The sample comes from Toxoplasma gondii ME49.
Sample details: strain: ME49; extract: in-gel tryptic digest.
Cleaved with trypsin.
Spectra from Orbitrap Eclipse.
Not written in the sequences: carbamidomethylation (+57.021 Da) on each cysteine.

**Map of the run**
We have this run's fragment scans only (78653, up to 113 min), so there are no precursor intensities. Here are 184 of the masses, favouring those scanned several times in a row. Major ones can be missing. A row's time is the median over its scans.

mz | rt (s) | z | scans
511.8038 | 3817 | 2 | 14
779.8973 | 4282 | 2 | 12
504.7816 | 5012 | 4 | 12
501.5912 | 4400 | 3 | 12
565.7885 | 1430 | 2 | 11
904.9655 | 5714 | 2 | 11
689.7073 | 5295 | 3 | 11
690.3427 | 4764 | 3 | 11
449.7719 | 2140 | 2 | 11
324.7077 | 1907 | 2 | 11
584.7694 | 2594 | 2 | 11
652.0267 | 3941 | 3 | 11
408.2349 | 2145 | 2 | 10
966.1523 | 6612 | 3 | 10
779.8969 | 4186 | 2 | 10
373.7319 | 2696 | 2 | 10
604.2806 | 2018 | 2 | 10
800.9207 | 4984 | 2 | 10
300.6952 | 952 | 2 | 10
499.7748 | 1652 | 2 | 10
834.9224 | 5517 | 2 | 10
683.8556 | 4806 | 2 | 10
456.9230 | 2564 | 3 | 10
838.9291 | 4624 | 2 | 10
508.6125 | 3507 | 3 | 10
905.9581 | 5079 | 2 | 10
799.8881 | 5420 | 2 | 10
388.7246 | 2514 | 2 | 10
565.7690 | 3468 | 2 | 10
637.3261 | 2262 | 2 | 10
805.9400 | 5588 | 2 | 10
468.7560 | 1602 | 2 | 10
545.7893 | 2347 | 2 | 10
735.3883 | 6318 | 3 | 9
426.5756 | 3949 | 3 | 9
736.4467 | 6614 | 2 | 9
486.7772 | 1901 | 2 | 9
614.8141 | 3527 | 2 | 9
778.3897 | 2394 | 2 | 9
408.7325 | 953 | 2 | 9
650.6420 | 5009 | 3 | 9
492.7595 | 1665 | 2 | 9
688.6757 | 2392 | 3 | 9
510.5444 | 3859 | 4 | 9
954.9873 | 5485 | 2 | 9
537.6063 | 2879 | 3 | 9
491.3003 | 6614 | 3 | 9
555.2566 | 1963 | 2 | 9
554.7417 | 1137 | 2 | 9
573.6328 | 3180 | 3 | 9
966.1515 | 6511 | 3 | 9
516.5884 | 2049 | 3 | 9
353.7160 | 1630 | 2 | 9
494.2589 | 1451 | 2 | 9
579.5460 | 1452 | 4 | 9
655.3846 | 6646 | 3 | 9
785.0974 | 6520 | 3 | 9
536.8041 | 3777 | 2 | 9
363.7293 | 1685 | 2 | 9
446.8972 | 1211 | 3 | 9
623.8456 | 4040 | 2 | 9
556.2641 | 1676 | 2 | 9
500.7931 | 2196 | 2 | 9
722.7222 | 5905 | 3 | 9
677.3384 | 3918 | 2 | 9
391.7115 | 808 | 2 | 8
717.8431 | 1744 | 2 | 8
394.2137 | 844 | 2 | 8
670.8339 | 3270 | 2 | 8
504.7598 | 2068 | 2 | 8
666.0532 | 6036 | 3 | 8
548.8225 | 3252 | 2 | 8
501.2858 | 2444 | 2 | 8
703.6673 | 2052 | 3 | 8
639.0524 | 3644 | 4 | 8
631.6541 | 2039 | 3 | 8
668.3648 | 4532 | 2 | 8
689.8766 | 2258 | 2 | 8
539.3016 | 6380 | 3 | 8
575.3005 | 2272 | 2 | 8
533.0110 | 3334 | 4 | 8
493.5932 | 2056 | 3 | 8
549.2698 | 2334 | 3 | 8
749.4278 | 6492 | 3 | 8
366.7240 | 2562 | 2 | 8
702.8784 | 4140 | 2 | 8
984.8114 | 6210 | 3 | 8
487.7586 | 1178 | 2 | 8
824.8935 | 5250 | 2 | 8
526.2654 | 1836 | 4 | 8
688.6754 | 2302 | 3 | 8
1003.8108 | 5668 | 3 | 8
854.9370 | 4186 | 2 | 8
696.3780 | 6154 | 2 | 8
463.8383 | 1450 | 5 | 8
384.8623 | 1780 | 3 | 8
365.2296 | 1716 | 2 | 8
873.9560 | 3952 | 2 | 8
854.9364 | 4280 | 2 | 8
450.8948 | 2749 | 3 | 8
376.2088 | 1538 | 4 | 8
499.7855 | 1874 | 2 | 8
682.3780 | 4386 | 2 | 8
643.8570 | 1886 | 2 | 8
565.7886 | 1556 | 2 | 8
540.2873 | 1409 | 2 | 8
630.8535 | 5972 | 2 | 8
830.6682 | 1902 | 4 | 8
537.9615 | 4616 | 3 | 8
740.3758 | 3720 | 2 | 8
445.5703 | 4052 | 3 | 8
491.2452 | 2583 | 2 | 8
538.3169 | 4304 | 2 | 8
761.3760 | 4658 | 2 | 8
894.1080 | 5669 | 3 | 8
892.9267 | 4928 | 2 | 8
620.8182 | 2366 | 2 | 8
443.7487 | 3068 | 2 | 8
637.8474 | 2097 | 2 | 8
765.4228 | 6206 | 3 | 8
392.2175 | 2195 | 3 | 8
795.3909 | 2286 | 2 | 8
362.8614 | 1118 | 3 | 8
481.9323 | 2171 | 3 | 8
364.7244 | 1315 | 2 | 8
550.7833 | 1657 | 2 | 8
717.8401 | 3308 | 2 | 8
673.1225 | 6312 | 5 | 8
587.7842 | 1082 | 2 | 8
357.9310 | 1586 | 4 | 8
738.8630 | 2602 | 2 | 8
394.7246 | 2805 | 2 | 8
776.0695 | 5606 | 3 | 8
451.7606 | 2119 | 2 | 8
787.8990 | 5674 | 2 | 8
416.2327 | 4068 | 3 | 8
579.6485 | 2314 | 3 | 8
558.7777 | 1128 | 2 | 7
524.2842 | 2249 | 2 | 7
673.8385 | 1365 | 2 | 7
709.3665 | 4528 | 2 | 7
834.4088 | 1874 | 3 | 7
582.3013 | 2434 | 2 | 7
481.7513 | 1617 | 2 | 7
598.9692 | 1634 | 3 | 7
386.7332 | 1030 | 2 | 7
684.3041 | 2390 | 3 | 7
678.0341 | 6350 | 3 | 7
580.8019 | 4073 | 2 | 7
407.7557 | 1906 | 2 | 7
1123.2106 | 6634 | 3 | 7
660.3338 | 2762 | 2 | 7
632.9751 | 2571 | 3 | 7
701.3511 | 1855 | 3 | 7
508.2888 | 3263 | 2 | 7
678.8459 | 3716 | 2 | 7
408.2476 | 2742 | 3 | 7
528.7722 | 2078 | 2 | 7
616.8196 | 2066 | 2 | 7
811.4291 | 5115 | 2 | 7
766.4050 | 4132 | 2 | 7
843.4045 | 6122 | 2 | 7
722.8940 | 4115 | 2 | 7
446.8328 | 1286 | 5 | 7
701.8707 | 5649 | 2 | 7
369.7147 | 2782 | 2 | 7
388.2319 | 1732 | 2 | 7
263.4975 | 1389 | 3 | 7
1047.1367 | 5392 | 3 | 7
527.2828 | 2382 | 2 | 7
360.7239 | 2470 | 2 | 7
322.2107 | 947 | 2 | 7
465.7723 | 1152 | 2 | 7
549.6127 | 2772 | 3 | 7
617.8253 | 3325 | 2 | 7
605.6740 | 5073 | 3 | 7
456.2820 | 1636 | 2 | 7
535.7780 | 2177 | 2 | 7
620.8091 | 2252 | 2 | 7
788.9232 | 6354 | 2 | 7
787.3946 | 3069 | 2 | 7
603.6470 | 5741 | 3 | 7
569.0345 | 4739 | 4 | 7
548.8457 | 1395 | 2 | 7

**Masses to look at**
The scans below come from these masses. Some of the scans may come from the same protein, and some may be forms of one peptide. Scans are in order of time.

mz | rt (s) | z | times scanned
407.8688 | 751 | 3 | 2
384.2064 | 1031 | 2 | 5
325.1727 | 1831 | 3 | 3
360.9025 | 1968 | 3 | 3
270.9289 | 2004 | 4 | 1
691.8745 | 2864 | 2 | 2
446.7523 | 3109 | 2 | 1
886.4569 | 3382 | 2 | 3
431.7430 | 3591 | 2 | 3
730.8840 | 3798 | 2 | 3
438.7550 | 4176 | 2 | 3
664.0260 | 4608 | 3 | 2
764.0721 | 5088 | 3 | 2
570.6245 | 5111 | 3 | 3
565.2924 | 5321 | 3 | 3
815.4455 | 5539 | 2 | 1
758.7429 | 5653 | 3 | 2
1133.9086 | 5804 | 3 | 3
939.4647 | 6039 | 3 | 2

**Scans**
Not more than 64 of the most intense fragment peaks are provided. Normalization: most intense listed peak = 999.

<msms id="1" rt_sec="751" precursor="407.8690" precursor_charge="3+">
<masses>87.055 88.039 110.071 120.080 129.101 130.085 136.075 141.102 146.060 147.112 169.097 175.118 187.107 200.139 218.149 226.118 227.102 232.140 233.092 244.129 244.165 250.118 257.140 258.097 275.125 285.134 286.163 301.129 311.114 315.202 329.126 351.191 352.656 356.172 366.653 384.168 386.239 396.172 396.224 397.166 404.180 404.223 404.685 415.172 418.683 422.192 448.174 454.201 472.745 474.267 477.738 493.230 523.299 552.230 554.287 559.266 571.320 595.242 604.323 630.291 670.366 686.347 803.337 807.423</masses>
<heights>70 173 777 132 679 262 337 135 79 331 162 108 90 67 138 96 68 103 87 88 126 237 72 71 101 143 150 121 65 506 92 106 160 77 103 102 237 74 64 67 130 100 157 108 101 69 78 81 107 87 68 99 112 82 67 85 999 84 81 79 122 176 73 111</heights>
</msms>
Best candidate: NYHHFHAPAK
P(correct): 99%
Annotated peaks:
* 87.06 = a1
* 110.07 = H immonium
* 120.08 = F immonium
* 129.10 = y1-H2O
* 130.09 = y1-NH3
* 136.08 = Y immonium
* 141.10 = AP-CO internal
* 147.11 = y1
* 169.10 = AP internal
* 200.14 = y2-H2O
* 218.15 = y2
* 250.12 = a2
* 257.14 = HF-CO internal
* 275.13 = HH internal
* 285.13 = HF internal
* 301.13 = YH internal
* 315.20 = y3
* 356.17 = FHA internal
* 386.24 = y4
* 397.17 = b3-H2O
* 415.17 = b3
* 418.68 = b6^2
* 422.19 = HHF internal
* 454.20 = b7^2
* 472.75 = y8^2
* 493.23 = HFHA internal
* 523.30 = y5
* 552.23 = b4
* 670.37 = y6
* 807.42 = y7

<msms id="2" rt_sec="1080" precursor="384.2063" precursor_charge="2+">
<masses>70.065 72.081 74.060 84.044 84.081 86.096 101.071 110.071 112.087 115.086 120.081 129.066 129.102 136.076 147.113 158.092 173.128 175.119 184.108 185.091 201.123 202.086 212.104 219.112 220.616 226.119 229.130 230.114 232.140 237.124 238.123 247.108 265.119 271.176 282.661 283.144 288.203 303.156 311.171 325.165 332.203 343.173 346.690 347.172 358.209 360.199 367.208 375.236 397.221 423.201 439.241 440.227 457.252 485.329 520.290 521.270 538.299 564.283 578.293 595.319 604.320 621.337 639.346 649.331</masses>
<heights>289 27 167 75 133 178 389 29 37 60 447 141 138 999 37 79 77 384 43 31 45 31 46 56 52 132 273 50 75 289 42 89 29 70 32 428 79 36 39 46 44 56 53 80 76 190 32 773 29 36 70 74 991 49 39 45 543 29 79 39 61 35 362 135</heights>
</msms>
Best candidate: GATYSLR
P(correct): 99%
Annotated peaks:
* 74.06 = T immonium
* 86.10 = L/I immonium
* 101.07 = a2
* 112.09 = R-NH3 immonium
* 129.07 = b2
* 136.08 = Y immonium
* 158.09 = y1-NH3
* 173.13 = SL-CO internal
* 175.12 = y1
* 201.12 = SL internal
* 212.10 = b3-H2O
* 230.11 = b3
* 237.12 = TY-CO internal
* 247.11 = TY-H2O internal
* 265.12 = TY internal
* 271.18 = y2-NH3
* 288.20 = y2
* 311.17 = y5-H2O^2
* 346.69 = y6-H2O^2
* 358.21 = y3-NH3
* 375.24 = y3
* 520.29 = y4-H2O
* 521.27 = y4-NH3
* 538.30 = y4
* 621.34 = y5-H2O
* 639.35 = y5

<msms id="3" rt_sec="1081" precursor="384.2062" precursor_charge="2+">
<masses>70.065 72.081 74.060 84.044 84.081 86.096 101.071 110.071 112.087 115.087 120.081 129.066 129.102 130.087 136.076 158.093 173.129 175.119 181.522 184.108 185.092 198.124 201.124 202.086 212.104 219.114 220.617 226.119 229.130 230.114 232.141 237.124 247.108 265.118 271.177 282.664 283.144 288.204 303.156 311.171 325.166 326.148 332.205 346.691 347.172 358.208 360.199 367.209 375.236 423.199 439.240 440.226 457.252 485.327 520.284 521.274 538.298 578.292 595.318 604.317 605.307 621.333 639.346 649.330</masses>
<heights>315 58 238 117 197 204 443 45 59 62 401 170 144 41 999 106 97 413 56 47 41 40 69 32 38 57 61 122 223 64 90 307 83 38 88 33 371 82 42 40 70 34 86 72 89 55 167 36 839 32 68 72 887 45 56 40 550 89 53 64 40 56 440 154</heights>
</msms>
The same precursor as scan 2 and at about the same time. The peaks in common include that scan's b2, b3, y1, y2, y3, y4 and y5.
Best candidate: GATYSLR
P(correct): 99%
Annotated peaks:
* 74.06 = T immonium
* 86.10 = L/I immonium
* 101.07 = a2
* 112.09 = R-NH3 immonium
* 129.07 = b2
* 136.08 = Y immonium
* 158.09 = y1-NH3
* 173.13 = SL-CO internal
* 175.12 = y1
* 201.12 = SL internal
* 212.10 = b3-H2O
* 230.11 = b3
* 237.12 = TY-CO internal
* 247.11 = TY-H2O internal
* 265.12 = TY internal
* 271.18 = y2-NH3
* 288.20 = y2
* 311.17 = y5-H2O^2
* 346.69 = y6-H2O^2
* 358.21 = y3-NH3
* 375.24 = y3
* 520.28 = y4-H2O
* 521.27 = y4-NH3
* 538.30 = y4
* 621.33 = y5-H2O
* 639.35 = y5

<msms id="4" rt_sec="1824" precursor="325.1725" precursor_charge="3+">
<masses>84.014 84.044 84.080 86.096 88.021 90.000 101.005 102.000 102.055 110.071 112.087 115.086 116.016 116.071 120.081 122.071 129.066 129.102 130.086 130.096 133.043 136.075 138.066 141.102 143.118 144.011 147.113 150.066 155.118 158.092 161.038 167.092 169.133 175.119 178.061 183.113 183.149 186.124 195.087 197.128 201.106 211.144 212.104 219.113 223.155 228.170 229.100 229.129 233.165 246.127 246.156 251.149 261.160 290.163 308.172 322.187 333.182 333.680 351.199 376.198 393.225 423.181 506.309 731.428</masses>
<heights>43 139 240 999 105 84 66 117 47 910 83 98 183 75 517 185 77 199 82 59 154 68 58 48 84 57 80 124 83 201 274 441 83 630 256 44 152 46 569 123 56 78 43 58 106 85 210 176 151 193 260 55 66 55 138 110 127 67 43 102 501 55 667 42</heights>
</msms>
Best candidate: CIGHLFAR
P(correct): 99%
Annotated peaks:
* 86.10 = L/I immonium
* 110.07 = H immonium
* 112.09 = R-NH3 immonium
* 120.08 = F immonium
* 133.04 = a1
* 158.09 = y1-NH3
* 167.09 = GH-CO internal
* 175.12 = y1
* 195.09 = GH internal
* 219.11 = FA internal
* 223.16 = HL-CO internal
* 229.13 = y2-NH3
* 233.17 = LF-CO internal
* 246.13 = a2
* 246.16 = y2
* 251.15 = HL internal
* 261.16 = LF internal
* 308.17 = IGH internal
* 322.19 = y5^2
* 376.20 = y3-NH3
* 393.23 = y3
* 506.31 = y4

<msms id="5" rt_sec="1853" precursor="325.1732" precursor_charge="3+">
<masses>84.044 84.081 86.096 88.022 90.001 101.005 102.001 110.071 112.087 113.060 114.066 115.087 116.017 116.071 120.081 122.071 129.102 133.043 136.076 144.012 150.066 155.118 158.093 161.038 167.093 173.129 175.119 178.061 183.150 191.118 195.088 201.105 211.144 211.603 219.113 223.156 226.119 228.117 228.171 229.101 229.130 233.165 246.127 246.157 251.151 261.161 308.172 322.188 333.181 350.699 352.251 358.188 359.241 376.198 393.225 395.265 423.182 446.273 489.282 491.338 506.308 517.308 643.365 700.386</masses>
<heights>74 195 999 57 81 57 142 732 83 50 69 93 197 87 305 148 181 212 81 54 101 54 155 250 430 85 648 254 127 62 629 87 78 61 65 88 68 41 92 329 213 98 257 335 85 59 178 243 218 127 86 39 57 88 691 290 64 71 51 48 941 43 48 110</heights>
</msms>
Same precursor as scan 4 and at about the same time. Shared peaks include scan 4's y1, y2, y3, y4 and y5^2.
Best candidate: CIGHLFAR
P(correct): 99%
Annotated peaks:
* 86.10 = L/I immonium
* 110.07 = H immonium
* 112.09 = R-NH3 immonium
* 120.08 = F immonium
* 133.04 = a1
* 158.09 = y1-NH3
* 167.09 = GH-CO internal
* 175.12 = y1
* 191.12 = FA-CO internal
* 195.09 = GH internal
* 219.11 = FA internal
* 223.16 = HL-CO internal
* 229.13 = y2-NH3
* 233.17 = LF-CO internal
* 246.13 = a2
* 246.16 = y2
* 251.15 = HL internal
* 261.16 = LF internal
* 308.17 = IGH internal
* 322.19 = y5^2
* 350.70 = y6^2
* 376.20 = y3-NH3
* 393.23 = y3
* 489.28 = y4-NH3
* 506.31 = y4
* 643.37 = y5
* 700.39 = y6

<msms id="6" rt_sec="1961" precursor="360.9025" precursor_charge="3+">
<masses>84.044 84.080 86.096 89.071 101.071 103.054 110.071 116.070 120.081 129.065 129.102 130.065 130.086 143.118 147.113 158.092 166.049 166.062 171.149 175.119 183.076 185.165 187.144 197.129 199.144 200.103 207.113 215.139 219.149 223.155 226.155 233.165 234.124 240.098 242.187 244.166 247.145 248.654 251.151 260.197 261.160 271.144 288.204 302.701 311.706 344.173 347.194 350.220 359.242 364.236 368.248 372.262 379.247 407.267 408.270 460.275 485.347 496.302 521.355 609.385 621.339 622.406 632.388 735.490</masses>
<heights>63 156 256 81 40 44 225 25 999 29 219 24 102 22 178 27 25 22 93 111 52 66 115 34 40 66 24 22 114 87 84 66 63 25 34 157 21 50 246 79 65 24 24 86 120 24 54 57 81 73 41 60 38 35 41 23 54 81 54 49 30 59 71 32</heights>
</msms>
Best candidate: FVVLHLKPK
P(correct): 99%
Annotated peaks:
* 84.08 = K-NH3 immonium
* 86.10 = L/I immonium
* 110.07 = H immonium
* 120.08 = F immonium
* 129.10 = y1-H2O
* 130.09 = y1-NH3
* 147.11 = y1
* 171.15 = VV-CO internal
* 199.14 = VV internal
* 219.15 = a2
* 223.16 = LH-CO internal
* 226.16 = y2-H2O
* 242.19 = LK internal
* 244.17 = y2
* 247.15 = b2
* 251.15 = LH internal
* 311.71 = y5^2
* 350.22 = VLH internal
* 364.24 = LHL internal
* 368.25 = y6^2
* 372.26 = y3
* 379.25 = HLK internal
* 485.35 = y4
* 622.41 = y5
* 735.49 = y6

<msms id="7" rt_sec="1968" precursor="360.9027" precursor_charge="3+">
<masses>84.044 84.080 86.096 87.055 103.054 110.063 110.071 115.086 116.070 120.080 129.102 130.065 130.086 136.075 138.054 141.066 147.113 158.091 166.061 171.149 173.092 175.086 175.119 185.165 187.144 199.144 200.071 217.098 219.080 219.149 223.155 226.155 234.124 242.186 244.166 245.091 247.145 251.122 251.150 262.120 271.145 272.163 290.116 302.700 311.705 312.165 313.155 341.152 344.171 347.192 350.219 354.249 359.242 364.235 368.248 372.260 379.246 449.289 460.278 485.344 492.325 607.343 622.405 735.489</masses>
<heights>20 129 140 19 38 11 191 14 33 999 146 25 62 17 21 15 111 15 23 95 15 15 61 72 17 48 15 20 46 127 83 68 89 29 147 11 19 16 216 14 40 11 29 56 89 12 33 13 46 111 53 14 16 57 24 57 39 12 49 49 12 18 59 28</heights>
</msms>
The same precursor as scan 6 and at about the same time. Recurring here: scan 6's y1, y2, y3, y4, y5, y5^2, y6 and y6^2.
Best candidate: FVVLHLKPK
P(correct): 99%
Annotated peaks:
* 84.08 = K-NH3 immonium
* 86.10 = L/I immonium
* 110.07 = H immonium
* 120.08 = F immonium
* 129.10 = y1-H2O
* 130.09 = y1-NH3
* 147.11 = y1
* 171.15 = VV-CO internal
* 199.14 = VV internal
* 219.15 = a2
* 223.16 = LH-CO internal
* 226.16 = y2-H2O
* 242.19 = LK internal
* 244.17 = y2
* 247.15 = b2
* 251.15 = LH internal
* 311.71 = y5^2
* 350.22 = VLH internal
* 354.25 = y3-H2O
* 364.24 = LHL internal
* 368.25 = y6^2
* 372.26 = y3
* 379.25 = HLK internal
* 449.29 = VVLH internal
* 485.34 = y4
* 622.41 = y5
* 735.49 = y6

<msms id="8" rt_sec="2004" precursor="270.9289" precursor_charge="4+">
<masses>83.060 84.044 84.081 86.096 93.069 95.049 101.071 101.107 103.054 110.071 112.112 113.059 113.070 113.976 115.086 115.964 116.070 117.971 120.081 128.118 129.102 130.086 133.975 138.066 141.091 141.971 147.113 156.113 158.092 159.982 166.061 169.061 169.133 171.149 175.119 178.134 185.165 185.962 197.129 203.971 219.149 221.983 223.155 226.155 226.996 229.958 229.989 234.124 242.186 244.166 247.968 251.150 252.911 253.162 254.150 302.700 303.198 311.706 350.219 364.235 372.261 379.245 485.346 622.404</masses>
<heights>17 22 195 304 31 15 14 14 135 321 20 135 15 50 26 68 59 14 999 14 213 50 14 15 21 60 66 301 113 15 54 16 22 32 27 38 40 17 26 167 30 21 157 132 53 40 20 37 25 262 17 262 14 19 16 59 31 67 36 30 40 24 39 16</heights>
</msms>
Same neutral mass as scan 7, in a different charge state. The peaks in common include that scan's y1, y2, y3, y4, y5 and y5^2.
Best candidate: FVVLHLKPK
P(correct): 99%
Annotated peaks:
* 84.08 = K-NH3 immonium
* 86.10 = L/I immonium
* 101.11 = K immonium
* 110.07 = H immonium
* 120.08 = F immonium
* 129.10 = y1-H2O
* 130.09 = y1-NH3
* 147.11 = y1
* 219.15 = a2
* 223.16 = LH-CO internal
* 226.16 = y2-H2O
* 242.19 = LK internal
* 244.17 = y2
* 251.15 = LH internal
* 311.71 = y5^2
* 350.22 = VLH internal
* 364.24 = LHL internal
* 372.26 = y3
* 379.25 = HLK internal
* 485.35 = y4
* 622.40 = y5

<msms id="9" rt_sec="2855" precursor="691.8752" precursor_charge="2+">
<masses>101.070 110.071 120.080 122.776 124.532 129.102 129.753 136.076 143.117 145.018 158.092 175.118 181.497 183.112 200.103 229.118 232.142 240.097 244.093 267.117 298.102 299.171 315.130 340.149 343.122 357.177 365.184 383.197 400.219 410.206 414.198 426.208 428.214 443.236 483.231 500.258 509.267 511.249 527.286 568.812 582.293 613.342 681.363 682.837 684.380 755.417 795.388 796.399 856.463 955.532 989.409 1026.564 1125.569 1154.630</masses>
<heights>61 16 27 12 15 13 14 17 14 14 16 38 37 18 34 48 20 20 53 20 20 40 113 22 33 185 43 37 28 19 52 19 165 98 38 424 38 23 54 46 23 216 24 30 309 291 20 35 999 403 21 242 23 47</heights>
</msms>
Best candidate: LDQAVTAALGPNGR
P(correct): 99%
Annotated peaks:
* 101.07 = Q immonium
* 158.09 = y1-NH3
* 175.12 = y1
* 200.10 = QA internal
* 229.12 = b2
* 232.14 = y2
* 244.09 = DQ internal
* 299.17 = QAV internal
* 315.13 = DQA internal
* 340.15 = b3-NH3
* 357.18 = b3
* 400.22 = a4
* 410.21 = b4-H2O
* 414.20 = DQAV internal
* 426.21 = y4-NH3
* 428.21 = b4
* 443.24 = y4
* 483.23 = y5-NH3
* 500.26 = y5
* 509.27 = b5-H2O
* 527.29 = b5
* 568.81 = y12-H2O^2
* 613.34 = y6
* 681.36 = b7-H2O
* 684.38 = y7
* 755.42 = y8
* 856.46 = y9
* 955.53 = y10
* 1026.56 = y11
* 1154.63 = y12

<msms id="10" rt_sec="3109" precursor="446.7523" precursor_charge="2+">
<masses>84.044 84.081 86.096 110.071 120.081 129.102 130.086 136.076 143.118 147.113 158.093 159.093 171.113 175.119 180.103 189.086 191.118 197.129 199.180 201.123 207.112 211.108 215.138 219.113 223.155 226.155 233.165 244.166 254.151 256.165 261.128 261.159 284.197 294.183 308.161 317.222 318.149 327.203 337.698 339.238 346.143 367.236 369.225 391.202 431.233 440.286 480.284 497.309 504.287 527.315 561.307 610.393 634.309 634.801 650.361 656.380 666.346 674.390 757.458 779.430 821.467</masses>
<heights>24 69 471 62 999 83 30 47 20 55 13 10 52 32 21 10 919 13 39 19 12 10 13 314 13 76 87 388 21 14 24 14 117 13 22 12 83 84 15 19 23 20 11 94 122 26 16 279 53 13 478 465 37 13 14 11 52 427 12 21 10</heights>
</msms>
Best candidate: AFLGLM[+15.9949]PK
P(correct): 99%
Annotated peaks:
* 84.08 = K-NH3 immonium
* 86.10 = L/I immonium
* 120.08 = F immonium
* 129.10 = y1-H2O
* 130.09 = y1-NH3
* 143.12 = LG-CO internal
* 147.11 = y1
* 171.11 = LG internal
* 191.12 = a2
* 219.11 = b2
* 226.16 = y2-H2O
* 233.17 = FL-CO internal
* 244.17 = y2
* 261.13 = LM[+15.9949] internal
* 261.16 = FL internal
* 284.20 = LGL internal
* 318.15 = GLM[+15.9949] internal
* 327.20 = y3-CH4SO
* 337.70 = y6^2
* 391.20 = y3
* 431.23 = LGLM[+15.9949] internal
* 440.29 = y4-CH4SO
* 497.31 = y5-CH4SO
* 504.29 = y4
* 561.31 = y5
* 610.39 = y6-CH4SO
* 674.39 = y6
* 757.46 = y7-CH4SO
* 821.47 = y7

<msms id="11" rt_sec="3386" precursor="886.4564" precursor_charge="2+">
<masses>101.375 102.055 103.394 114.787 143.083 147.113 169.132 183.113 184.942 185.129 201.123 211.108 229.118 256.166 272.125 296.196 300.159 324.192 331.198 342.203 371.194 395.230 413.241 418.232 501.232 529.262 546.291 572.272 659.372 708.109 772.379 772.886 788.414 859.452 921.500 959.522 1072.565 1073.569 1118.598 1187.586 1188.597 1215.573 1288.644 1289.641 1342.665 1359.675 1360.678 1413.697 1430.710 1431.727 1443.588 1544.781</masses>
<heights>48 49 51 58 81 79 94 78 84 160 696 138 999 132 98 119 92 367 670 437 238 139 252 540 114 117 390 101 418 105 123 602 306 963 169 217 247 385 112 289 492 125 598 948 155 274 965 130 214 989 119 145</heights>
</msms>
Best candidate: EVIAATDNVAEIQSPSK
P(correct): 99%
Annotated peaks:
* 102.06 = a1
* 143.08 = AA internal
* 147.11 = y1
* 185.13 = IA internal
* 201.12 = a2
* 211.11 = b2-H2O
* 229.12 = b2
* 256.17 = IAA internal
* 272.13 = SPS internal
* 324.19 = b3-H2O
* 331.20 = y3
* 342.20 = b3
* 371.19 = EIQ internal
* 395.23 = b4-H2O
* 413.24 = b4
* 418.23 = y4
* 529.26 = y5-NH3
* 546.29 = y5
* 659.37 = y6
* 788.41 = y7
* 859.45 = y8
* 1072.57 = y10
* 1187.59 = y11
* 1288.64 = y12
* 1359.68 = y13
* 1413.70 = y14-NH3
* 1430.71 = y14

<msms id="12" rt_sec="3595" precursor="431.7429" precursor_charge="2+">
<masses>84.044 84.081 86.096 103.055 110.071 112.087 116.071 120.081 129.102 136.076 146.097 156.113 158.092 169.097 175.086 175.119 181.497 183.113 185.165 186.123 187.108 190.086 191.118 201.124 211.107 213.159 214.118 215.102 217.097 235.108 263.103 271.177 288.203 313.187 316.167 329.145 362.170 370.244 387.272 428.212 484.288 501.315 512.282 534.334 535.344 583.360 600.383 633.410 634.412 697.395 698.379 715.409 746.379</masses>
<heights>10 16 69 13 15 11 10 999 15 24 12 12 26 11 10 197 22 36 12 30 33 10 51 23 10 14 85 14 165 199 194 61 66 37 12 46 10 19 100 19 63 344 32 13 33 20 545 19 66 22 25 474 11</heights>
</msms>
Best candidate: FDVNVLR
P(correct): 99%
Annotated peaks:
* 86.10 = L/I immonium
* 112.09 = R-NH3 immonium
* 120.08 = F immonium
* 158.09 = y1-NH3
* 175.12 = y1
* 185.17 = VL-CO internal
* 186.12 = VN-CO internal
* 187.11 = DV-CO internal
* 213.16 = VL internal
* 214.12 = VN internal
* 215.10 = DV internal
* 235.11 = a2
* 263.10 = b2
* 271.18 = y2-NH3
* 288.20 = y2
* 313.19 = VNV internal
* 329.15 = DVN internal
* 362.17 = b3
* 370.24 = y3-NH3
* 387.27 = y3
* 428.21 = DVNV internal
* 484.29 = y4-NH3
* 501.32 = y4
* 583.36 = y5-NH3
* 600.38 = y5
* 697.40 = y6-H2O
* 698.38 = y6-NH3
* 715.41 = y6

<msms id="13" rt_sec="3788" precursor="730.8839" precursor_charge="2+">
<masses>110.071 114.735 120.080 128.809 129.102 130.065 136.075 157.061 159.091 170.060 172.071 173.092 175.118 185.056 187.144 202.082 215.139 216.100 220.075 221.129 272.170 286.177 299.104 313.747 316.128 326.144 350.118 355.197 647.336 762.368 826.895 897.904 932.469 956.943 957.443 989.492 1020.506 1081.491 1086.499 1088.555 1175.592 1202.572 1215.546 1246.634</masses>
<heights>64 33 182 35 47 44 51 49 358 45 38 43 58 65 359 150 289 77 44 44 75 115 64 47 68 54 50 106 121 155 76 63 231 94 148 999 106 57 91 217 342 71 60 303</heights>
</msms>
Best candidate: TLASVGGIDTEEIR
P(correct): 99%
Annotated peaks:
* 175.12 = y1
* 187.14 = a2
* 215.14 = b2
* 286.18 = b3
* 355.20 = b4-H2O
* 647.34 = y5
* 762.37 = y6
* 932.47 = y8
* 989.49 = y9
* 1088.56 = y10
* 1175.59 = y11
* 1246.63 = y12

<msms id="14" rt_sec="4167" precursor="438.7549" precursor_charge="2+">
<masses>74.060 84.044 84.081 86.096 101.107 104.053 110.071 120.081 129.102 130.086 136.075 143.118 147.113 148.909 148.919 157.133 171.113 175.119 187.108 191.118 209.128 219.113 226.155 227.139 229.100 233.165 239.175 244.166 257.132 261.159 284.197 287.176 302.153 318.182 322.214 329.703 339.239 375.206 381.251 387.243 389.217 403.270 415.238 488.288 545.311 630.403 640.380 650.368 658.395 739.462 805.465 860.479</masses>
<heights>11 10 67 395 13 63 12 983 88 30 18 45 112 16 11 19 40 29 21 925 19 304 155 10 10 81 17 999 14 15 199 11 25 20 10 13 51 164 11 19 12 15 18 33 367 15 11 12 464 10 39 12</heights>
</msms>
Compared with scan 10, the neutral mass is about 15.99 Da lighter. The peaks in common include that scan's b2, y1 and y2. Shifted by that mass, divided by the ion's charge: that scan's y3 to 375.21, y4 to 488.29, y5 to 545.31, y6 to 658.40, y6^2 to 329.70.
Best candidate: AFLGLMPK
P(correct): 99%
Annotated peaks:
* 84.08 = K-NH3 immonium
* 86.10 = L/I immonium
* 101.11 = K immonium
* 104.05 = M immonium
* 120.08 = F immonium
* 129.10 = y1-H2O
* 130.09 = y1-NH3
* 143.12 = LG-CO internal
* 147.11 = y1
* 171.11 = LG internal
* 191.12 = a2
* 219.11 = b2
* 226.16 = y2-H2O
* 227.14 = y2-NH3
* 229.10 = MP internal
* 233.17 = FL-CO internal
* 244.17 = y2
* 261.16 = FL internal
* 284.20 = LGL internal
* 302.15 = GLM internal
* 318.18 = FLG internal
* 329.70 = y6^2
* 375.21 = y3
* 389.22 = b4
* 415.24 = LGLM internal
* 488.29 = y4
* 545.31 = y5
* 658.40 = y6
* 805.47 = y7

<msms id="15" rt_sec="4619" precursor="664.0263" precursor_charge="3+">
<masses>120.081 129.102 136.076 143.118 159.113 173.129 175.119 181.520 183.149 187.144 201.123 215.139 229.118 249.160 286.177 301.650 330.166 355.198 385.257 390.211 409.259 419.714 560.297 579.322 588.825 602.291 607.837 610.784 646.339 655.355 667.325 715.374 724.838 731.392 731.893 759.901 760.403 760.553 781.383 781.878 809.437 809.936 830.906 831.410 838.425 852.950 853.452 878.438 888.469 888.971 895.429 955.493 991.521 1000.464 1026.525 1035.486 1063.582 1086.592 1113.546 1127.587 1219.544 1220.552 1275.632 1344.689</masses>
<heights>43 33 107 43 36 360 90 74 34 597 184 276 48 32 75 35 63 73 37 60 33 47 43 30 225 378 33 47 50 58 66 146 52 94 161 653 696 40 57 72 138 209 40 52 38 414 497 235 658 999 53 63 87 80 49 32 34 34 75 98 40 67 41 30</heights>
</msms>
Relative to scan 13, this peptide measures about 529.30 Da heavier. The peaks in common include that scan's b2, b3 and y1.
Best candidate: TLASVGGIDTEEIRYPLR
P(correct): 99%
Annotated peaks:
* 136.08 = Y immonium
* 175.12 = y1
* 187.14 = a2
* 215.14 = b2
* 286.18 = b3
* 330.17 = IDT internal
* 355.20 = b4-H2O
* 385.26 = y3
* 409.26 = y6^2
* 588.83 = y9^2
* 646.34 = y10^2
* 731.39 = y12^2
* 731.89 = y12^2 iso1
* 759.90 = y13^2
* 760.40 = y13^2 iso1
* 809.44 = y14^2
* 809.94 = y14^2 iso1
* 852.95 = y15^2
* 853.45 = y15^2 iso1
* 888.47 = y16^2
* 888.97 = y16^2 iso1

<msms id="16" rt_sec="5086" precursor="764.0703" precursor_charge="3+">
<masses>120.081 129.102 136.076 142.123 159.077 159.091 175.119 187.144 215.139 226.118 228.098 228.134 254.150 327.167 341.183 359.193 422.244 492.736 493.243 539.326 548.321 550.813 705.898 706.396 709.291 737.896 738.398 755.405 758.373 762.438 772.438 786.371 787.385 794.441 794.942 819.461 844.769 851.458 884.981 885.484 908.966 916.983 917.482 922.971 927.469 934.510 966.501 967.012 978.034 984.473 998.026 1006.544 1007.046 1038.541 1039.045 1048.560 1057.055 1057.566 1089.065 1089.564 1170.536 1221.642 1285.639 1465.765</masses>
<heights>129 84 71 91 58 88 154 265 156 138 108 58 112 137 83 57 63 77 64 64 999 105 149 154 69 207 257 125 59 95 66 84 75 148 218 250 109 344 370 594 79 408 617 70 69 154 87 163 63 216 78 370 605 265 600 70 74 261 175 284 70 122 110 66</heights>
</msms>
Best candidate: ITGSVMNINIM[+15.9949]PALRDPIYR
P(correct): 99%
Annotated peaks:
* 136.08 = Y immonium
* 175.12 = y1
* 187.14 = a2
* 215.14 = b2
* 254.15 = b3-H2O
* 341.18 = b4-H2O
* 359.19 = b4
* 548.32 = y4
* 550.81 = y9^2
* 705.90 = y12-CH4SO^2
* 706.40 = y12-CH4SO^2 iso1
* 737.90 = y12^2
* 738.40 = y12^2 iso1
* 762.44 = y13-CH4SO^2
* 794.44 = y13^2
* 794.94 = y13^2 iso1
* 819.46 = y6
* 851.46 = y14^2
* 884.98 = y15-CH4SO^2
* 885.48 = y15-CH4SO^2 iso1
* 916.98 = y15^2
* 917.48 = y15^2 iso1
* 934.51 = y16-CH4SO^2
* 966.50 = y16^2
* 1006.54 = y18-CH4SO^2
* 1007.05 = y18-CH4SO^2 iso1
* 1038.54 = y18^2
* 1039.05 = y18^2 iso1
* 1089.07 = y19^2
* 1089.56 = y19^2 iso1

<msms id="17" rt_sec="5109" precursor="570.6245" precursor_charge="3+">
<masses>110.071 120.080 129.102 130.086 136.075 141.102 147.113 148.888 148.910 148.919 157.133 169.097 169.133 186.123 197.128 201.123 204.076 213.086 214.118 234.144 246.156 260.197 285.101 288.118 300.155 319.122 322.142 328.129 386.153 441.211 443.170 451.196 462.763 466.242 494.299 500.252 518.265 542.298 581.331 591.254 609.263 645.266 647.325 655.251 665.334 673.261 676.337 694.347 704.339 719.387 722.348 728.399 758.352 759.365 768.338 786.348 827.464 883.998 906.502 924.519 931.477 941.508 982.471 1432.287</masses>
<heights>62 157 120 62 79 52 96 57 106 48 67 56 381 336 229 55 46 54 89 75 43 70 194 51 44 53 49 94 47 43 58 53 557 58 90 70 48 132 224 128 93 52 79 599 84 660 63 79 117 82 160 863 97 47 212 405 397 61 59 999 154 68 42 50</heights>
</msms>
Best candidate: HM[+15.9949]TGETLPVFSSFLK
P(correct): 99%
Annotated peaks:
* 110.07 = H immonium
* 120.08 = F immonium
* 129.10 = y1-H2O
* 130.09 = y1-NH3
* 147.11 = y1
* 169.13 = PV-CO internal
* 197.13 = PV internal
* 213.09 = b4-H2O^2
* 260.20 = y2
* 285.10 = b2
* 288.12 = TGE internal
* 322.14 = FSS internal
* 328.13 = b6-H2O^2
* 386.15 = b3
* 443.17 = b4
* 462.76 = y8^2
* 494.30 = y4
* 581.33 = y5
* 609.26 = b6-CH4SO
* 645.27 = a6
* 655.25 = b6-H2O
* 665.33 = PVFSSF internal
* 673.26 = b6
* 722.35 = b7-CH4SO
* 728.40 = y6
* 758.35 = a7
* 768.34 = b7-H2O
* 786.35 = b7
* 827.46 = y7
* 906.50 = y8-H2O
* 924.52 = y8
* 982.47 = b9

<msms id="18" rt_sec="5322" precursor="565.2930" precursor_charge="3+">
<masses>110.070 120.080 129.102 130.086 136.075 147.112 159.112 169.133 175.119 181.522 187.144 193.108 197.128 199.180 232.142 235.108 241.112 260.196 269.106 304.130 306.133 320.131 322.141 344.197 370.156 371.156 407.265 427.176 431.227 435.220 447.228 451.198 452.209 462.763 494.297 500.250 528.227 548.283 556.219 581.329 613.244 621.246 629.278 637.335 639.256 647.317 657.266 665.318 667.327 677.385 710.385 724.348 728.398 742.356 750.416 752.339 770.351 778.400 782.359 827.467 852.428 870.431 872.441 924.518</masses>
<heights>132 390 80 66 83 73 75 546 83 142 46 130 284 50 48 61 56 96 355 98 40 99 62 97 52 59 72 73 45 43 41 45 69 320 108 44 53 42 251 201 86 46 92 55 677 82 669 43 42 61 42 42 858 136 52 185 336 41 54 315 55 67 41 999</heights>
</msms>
Compared with scan 17, the neutral mass is about 15.99 Da lighter. The peaks in common include scan 17's y1, y2, y4, y5, y6, y7, y8 and y8^2. Shifted by that mass: that scan's b2 to 269.11, b3 to 370.16, b4 to 427.18, b6 to 657.27, b7 to 770.35.
Best candidate: HMTGETLPVFSSFLK
P(correct): 99%
Annotated peaks:
* 110.07 = H immonium
* 120.08 = F immonium
* 129.10 = y1-H2O
* 130.09 = y1-NH3
* 147.11 = y1
* 169.13 = PV-CO internal
* 197.13 = PV internal
* 235.11 = FS internal
* 241.11 = a2
* 260.20 = y2
* 269.11 = b2
* 304.13 = FSS-H2O internal
* 320.13 = b6-H2O^2
* 322.14 = FSS internal
* 344.20 = PVF internal
* 370.16 = b3
* 407.27 = y3
* 427.18 = b4
* 431.23 = PVFS internal
* 462.76 = y8^2
* 494.30 = y4
* 528.23 = a5
* 556.22 = b5
* 581.33 = y5
* 639.26 = b6-H2O
* 657.27 = b6
* 710.39 = y6-H2O
* 728.40 = y6
* 742.36 = a7
* 752.34 = b7-H2O
* 770.35 = b7
* 827.47 = y7
* 924.52 = y8

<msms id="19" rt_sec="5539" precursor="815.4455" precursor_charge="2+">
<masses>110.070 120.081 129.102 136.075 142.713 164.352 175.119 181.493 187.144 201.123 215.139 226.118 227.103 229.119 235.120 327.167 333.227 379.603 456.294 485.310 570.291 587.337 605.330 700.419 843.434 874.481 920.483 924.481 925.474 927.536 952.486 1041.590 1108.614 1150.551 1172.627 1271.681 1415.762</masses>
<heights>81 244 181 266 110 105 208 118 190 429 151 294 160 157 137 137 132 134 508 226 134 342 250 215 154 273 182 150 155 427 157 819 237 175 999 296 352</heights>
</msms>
Best candidate: ITGSVMNINIMPALR
P(correct): 99%
Annotated peaks:
* 175.12 = y1
* 187.14 = a2
* 215.14 = b2
* 456.29 = y4
* 587.34 = y5
* 700.42 = y6
* 927.54 = y8
* 1041.59 = y9
* 1172.63 = y10
* 1271.68 = y11
* 1415.76 = y13

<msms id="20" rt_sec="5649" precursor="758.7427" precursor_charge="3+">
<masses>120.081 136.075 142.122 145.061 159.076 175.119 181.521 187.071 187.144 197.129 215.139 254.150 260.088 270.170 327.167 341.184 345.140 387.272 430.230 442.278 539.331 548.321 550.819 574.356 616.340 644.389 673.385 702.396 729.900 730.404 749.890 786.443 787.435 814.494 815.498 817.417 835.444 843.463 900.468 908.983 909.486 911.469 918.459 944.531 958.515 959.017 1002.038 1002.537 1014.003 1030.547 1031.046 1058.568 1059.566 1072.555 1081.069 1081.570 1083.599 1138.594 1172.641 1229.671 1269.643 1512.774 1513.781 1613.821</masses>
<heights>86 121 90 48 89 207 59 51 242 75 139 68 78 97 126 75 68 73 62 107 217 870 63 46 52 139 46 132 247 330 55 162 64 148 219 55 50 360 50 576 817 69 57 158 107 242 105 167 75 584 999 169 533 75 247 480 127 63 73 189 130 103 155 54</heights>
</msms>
Compared with scan 16, this peptide measures about 15.98 Da lighter. The peaks in common include scan 16's b2, y1, y4 and y9^2. Moved by the same mass, divided by the ion's charge: that scan's y12^2 to 729.90, y13^2 to 786.44, y14^2 to 843.46, y15^2 to 908.98, y16^2 to 958.52.
Best candidate: ITGSVMNINIMPALRDPIYR
P(correct): 99%
Annotated peaks:
* 136.08 = Y immonium
* 175.12 = y1
* 187.14 = a2
* 197.13 = b2-H2O
* 215.14 = b2
* 254.15 = b3-H2O
* 341.18 = b4-H2O
* 548.32 = y4
* 550.82 = y9^2
* 616.34 = y10^2
* 729.90 = y12^2
* 730.40 = y12^2 iso1
* 786.44 = y13^2
* 843.46 = y14^2
* 900.47 = y15-NH3^2
* 908.98 = y15^2
* 909.49 = y15^2 iso1
* 958.52 = y16^2
* 959.02 = y16^2 iso1
* 1002.04 = y17^2
* 1002.54 = y17^2 iso1
* 1030.55 = y18^2
* 1031.05 = y18^2 iso1
* 1072.56 = y19-NH3^2
* 1081.07 = y19^2
* 1081.57 = y19^2 iso1
* 1083.60 = y9-NH3
Probably mixed in: TGEGIDEGIAWLVR (2+, m/z 758.39): b2 159.08, b4 345.14, y3 387.27, y5 644.39, y7 814.49, y9 1058.57

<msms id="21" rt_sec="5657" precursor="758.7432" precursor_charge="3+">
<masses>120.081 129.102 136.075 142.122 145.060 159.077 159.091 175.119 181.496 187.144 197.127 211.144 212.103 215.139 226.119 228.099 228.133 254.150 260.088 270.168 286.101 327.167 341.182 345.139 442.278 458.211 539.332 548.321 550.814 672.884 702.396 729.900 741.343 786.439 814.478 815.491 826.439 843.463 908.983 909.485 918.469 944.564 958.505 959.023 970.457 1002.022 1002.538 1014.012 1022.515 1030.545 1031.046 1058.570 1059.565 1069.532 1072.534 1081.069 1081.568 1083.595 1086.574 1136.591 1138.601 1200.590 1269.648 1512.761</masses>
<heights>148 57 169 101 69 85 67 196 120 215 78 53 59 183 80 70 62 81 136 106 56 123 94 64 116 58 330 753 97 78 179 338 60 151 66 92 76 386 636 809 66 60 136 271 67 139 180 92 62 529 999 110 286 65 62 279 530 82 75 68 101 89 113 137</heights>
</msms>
Same precursor as scan 20 and at about the same time. Recurring here: scan 20's y4, y9^2, y12^2, y13^2, y14^2, y15^2, y18^2 and y19^2.
Best candidate: ITGSVMNINIMPALRDPIYR
P(correct): 99%
Annotated peaks:
* 136.08 = Y immonium
* 145.06 = GS internal
* 159.08 = TG internal
* 175.12 = y1
* 187.14 = a2
* 197.13 = b2-H2O
* 211.14 = PI internal
* 215.14 = b2
* 228.13 = NI internal
* 254.15 = b3-H2O
* 341.18 = b4-H2O
* 548.32 = y4
* 550.81 = y9^2
* 672.88 = y11^2
* 729.90 = y12^2
* 786.44 = y13^2
* 843.46 = y14^2
* 908.98 = y15^2
* 909.49 = y15^2 iso1
* 1030.55 = y18^2
* 1031.05 = y18^2 iso1
* 1081.07 = y19^2
* 1081.57 = y19^2 iso1
* 1083.60 = y9-NH3

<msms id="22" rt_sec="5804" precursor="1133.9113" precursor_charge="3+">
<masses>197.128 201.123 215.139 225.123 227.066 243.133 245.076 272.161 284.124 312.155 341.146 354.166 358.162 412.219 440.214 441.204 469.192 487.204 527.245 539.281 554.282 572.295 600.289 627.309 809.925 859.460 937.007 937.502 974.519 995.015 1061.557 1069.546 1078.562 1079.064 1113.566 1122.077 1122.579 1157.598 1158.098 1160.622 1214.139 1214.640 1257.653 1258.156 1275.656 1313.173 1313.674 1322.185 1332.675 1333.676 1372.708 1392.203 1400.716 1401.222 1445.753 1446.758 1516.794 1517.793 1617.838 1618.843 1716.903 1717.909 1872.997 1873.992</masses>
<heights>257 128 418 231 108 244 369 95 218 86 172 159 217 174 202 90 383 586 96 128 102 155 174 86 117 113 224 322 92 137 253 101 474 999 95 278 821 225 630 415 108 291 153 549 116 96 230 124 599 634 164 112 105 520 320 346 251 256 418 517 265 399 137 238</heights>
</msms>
Best candidate: EIEDIGTQSLASPADGVVTALGDVSSERVEQVK
P(correct): 99%
Annotated peaks:
* 201.12 = SL internal
* 215.14 = a2
* 225.12 = b2-H2O
* 227.07 = ED-H2O internal
* 243.13 = b2
* 245.08 = ED internal
* 272.16 = IGT internal
* 284.12 = PAD internal
* 341.15 = PADG internal
* 354.17 = b3-H2O
* 358.16 = IED internal
* 440.21 = PADGV internal
* 469.19 = b4-H2O
* 487.20 = b4
* 539.28 = PADGVV internal
* 572.30 = a5
* 600.29 = b5
* 937.01 = y18^2
* 937.50 = y18^2 iso1
* 974.52 = y8
* 1061.56 = y9
* 1069.55 = y21-H2O^2
* 1078.56 = y21^2
* 1079.06 = y21^2 iso1
* 1113.57 = y22-NH3^2
* 1122.08 = y22^2
* 1157.60 = y23^2
* 1160.62 = y10
* 1214.14 = y24^2
* 1214.64 = y24^2 iso1
* 1257.65 = y25^2
* 1275.66 = y11
* 1313.17 = y26-NH3^2
* 1313.67 = y26-NH3^2 iso1
* 1332.68 = y12
* 1333.68 = y12 iso1
* 1392.20 = y28-NH3^2
* 1400.72 = y28^2
* 1445.75 = y13
* 1446.76 = y13 iso1
* 1516.79 = y14
* 1517.79 = y14 iso1
* 1617.84 = y15
* 1618.84 = y15 iso1
* 1716.90 = y16
* 1717.91 = y16 iso1
* 1873.00 = y18
* 1873.99 = y18 iso1

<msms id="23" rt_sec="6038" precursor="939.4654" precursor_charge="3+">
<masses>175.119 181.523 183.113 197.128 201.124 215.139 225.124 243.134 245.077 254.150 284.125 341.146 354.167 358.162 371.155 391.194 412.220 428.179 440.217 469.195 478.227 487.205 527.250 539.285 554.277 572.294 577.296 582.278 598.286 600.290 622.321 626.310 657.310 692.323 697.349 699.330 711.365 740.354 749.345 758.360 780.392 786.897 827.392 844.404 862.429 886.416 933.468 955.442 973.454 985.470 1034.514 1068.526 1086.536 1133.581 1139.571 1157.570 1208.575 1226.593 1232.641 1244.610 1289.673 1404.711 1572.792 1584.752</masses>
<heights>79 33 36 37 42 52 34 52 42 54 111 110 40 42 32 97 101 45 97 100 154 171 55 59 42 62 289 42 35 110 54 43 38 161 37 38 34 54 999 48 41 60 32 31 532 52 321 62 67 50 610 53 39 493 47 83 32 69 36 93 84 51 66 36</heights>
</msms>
Relative to scan 22, this peptide measures about 583.34 Da lighter. Recurring here: scan 22's b2, b4 and b5. Shifted by that mass: that scan's y9 to 478.23 (y4 here), y10 to 577.30 (y5 here), y11 to 692.32 (y6 here), y12 to 749.35 (y7 here), y13 to 862.43 (y8 here).
Best candidate: EIEDIGTQSLASPADGVVTALGDVSSER
P(correct): 99%
Annotated peaks:
* 175.12 = y1
* 183.11 = SL-H2O internal
* 201.12 = SL internal
* 215.14 = a2
* 225.12 = b2-H2O
* 243.13 = b2
* 245.08 = ED internal
* 284.13 = PAD internal
* 341.15 = PADG internal
* 354.17 = b3-H2O
* 358.16 = IED internal
* 371.16 = SPAD internal
* 391.19 = y3
* 440.22 = PADGV internal
* 469.20 = b4-H2O
* 478.23 = y4
* 487.21 = b4
* 539.29 = PADGVV internal
* 572.29 = a5
* 577.30 = y5
* 582.28 = b5-H2O
* 600.29 = b5
* 657.31 = b6
* 692.32 = y6
* 740.35 = b7-H2O
* 749.35 = y7
* 758.36 = b7
* 786.90 = y16^2
* 862.43 = y8
* 886.42 = b8
* 933.47 = y9
* 955.44 = b9-H2O
* 973.45 = b9
* 1034.51 = y10
* 1068.53 = b10-H2O
* 1086.54 = b10
* 1133.58 = y11
* 1139.57 = b11-H2O
* 1157.57 = b11
* 1226.59 = b12-H2O
* 1232.64 = y12
* 1244.61 = b12
* 1289.67 = y13
* 1404.71 = y14
* 1572.79 = y16
* 1584.75 = b16

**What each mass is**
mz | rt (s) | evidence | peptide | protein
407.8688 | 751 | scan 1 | NYHHFHAPAK | Phosphatidylserine decarboxylase proenzyme, mitochondrial (S8F0R8)
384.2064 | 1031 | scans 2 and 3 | GATYSLR | Phosphatidylserine decarboxylase proenzyme, mitochondrial (S8F0R8)
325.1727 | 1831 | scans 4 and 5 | CIGHLFAR | Phosphatidylserine decarboxylase proenzyme, mitochondrial (S8F0R8)
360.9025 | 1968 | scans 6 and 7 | FVVLHLKPK | Phosphatidylserine decarboxylase proenzyme, mitochondrial (S8F0R8)
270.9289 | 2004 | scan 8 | FVVLHLKPK | Phosphatidylserine decarboxylase proenzyme, mitochondrial (S8F0R8)
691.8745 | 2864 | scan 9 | LDQAVTAALGPNGR | Phosphatidylserine decarboxylase proenzyme, mitochondrial (S8F0R8)
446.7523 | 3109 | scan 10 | AFLGLM[+15.9949]PK | Phosphatidylserine decarboxylase proenzyme, mitochondrial (S8F0R8)
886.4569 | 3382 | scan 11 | EVIAATDNVAEIQSPSK | Phosphatidylserine decarboxylase proenzyme, mitochondrial (S8F0R8)
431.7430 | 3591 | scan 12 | FDVNVLR | Phosphatidylserine decarboxylase proenzyme, mitochondrial (S8F0R8)
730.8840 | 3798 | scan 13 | TLASVGGIDTEEIR | Phosphatidylserine decarboxylase proenzyme, mitochondrial (S8F0R8)
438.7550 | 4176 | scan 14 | AFLGLMPK | Phosphatidylserine decarboxylase proenzyme, mitochondrial (S8F0R8)
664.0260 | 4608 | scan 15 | TLASVGGIDTEEIRYPLR | Phosphatidylserine decarboxylase proenzyme, mitochondrial (S8F0R8)
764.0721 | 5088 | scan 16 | ITGSVMNINIM[+15.9949]PALRDPIYR | Phosphatidylserine decarboxylase proenzyme, mitochondrial (S8F0R8)
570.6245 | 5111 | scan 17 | HM[+15.9949]TGETLPVFSSFLK | Phosphatidylserine decarboxylase proenzyme, mitochondrial (S8F0R8)
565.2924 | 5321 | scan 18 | HMTGETLPVFSSFLK | Phosphatidylserine decarboxylase proenzyme, mitochondrial (S8F0R8)
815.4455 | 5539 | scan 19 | ITGSVMNINIMPALR | Phosphatidylserine decarboxylase proenzyme, mitochondrial (S8F0R8)
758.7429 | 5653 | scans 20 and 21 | ITGSVMNINIMPALRDPIYR | Phosphatidylserine decarboxylase proenzyme, mitochondrial (S8F0R8)
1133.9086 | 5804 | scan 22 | EIEDIGTQSLASPADGVVTALGDVSSERVEQVK | Phosphatidylserine decarboxylase proenzyme, mitochondrial (S8F0R8)
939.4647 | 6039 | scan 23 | EIEDIGTQSLASPADGVVTALGDVSSER | Phosphatidylserine decarboxylase proenzyme, mitochondrial (S8F0R8)

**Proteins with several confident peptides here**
- Scans 1, 2, 3, 4, 5, 6, 7, 8, 9, 10, 11, 12, 13, 14, 15, 16, 17, 18, 19, 20, 21, 22 and 23: 15 peptides of Phosphatidylserine decarboxylase proenzyme, mitochondrial (TGME49_225550, S8F0R8). These scans cover residues 74-87, 109-125, 140-177, 181-188, 196-243 and 254-294 of its 427 residues.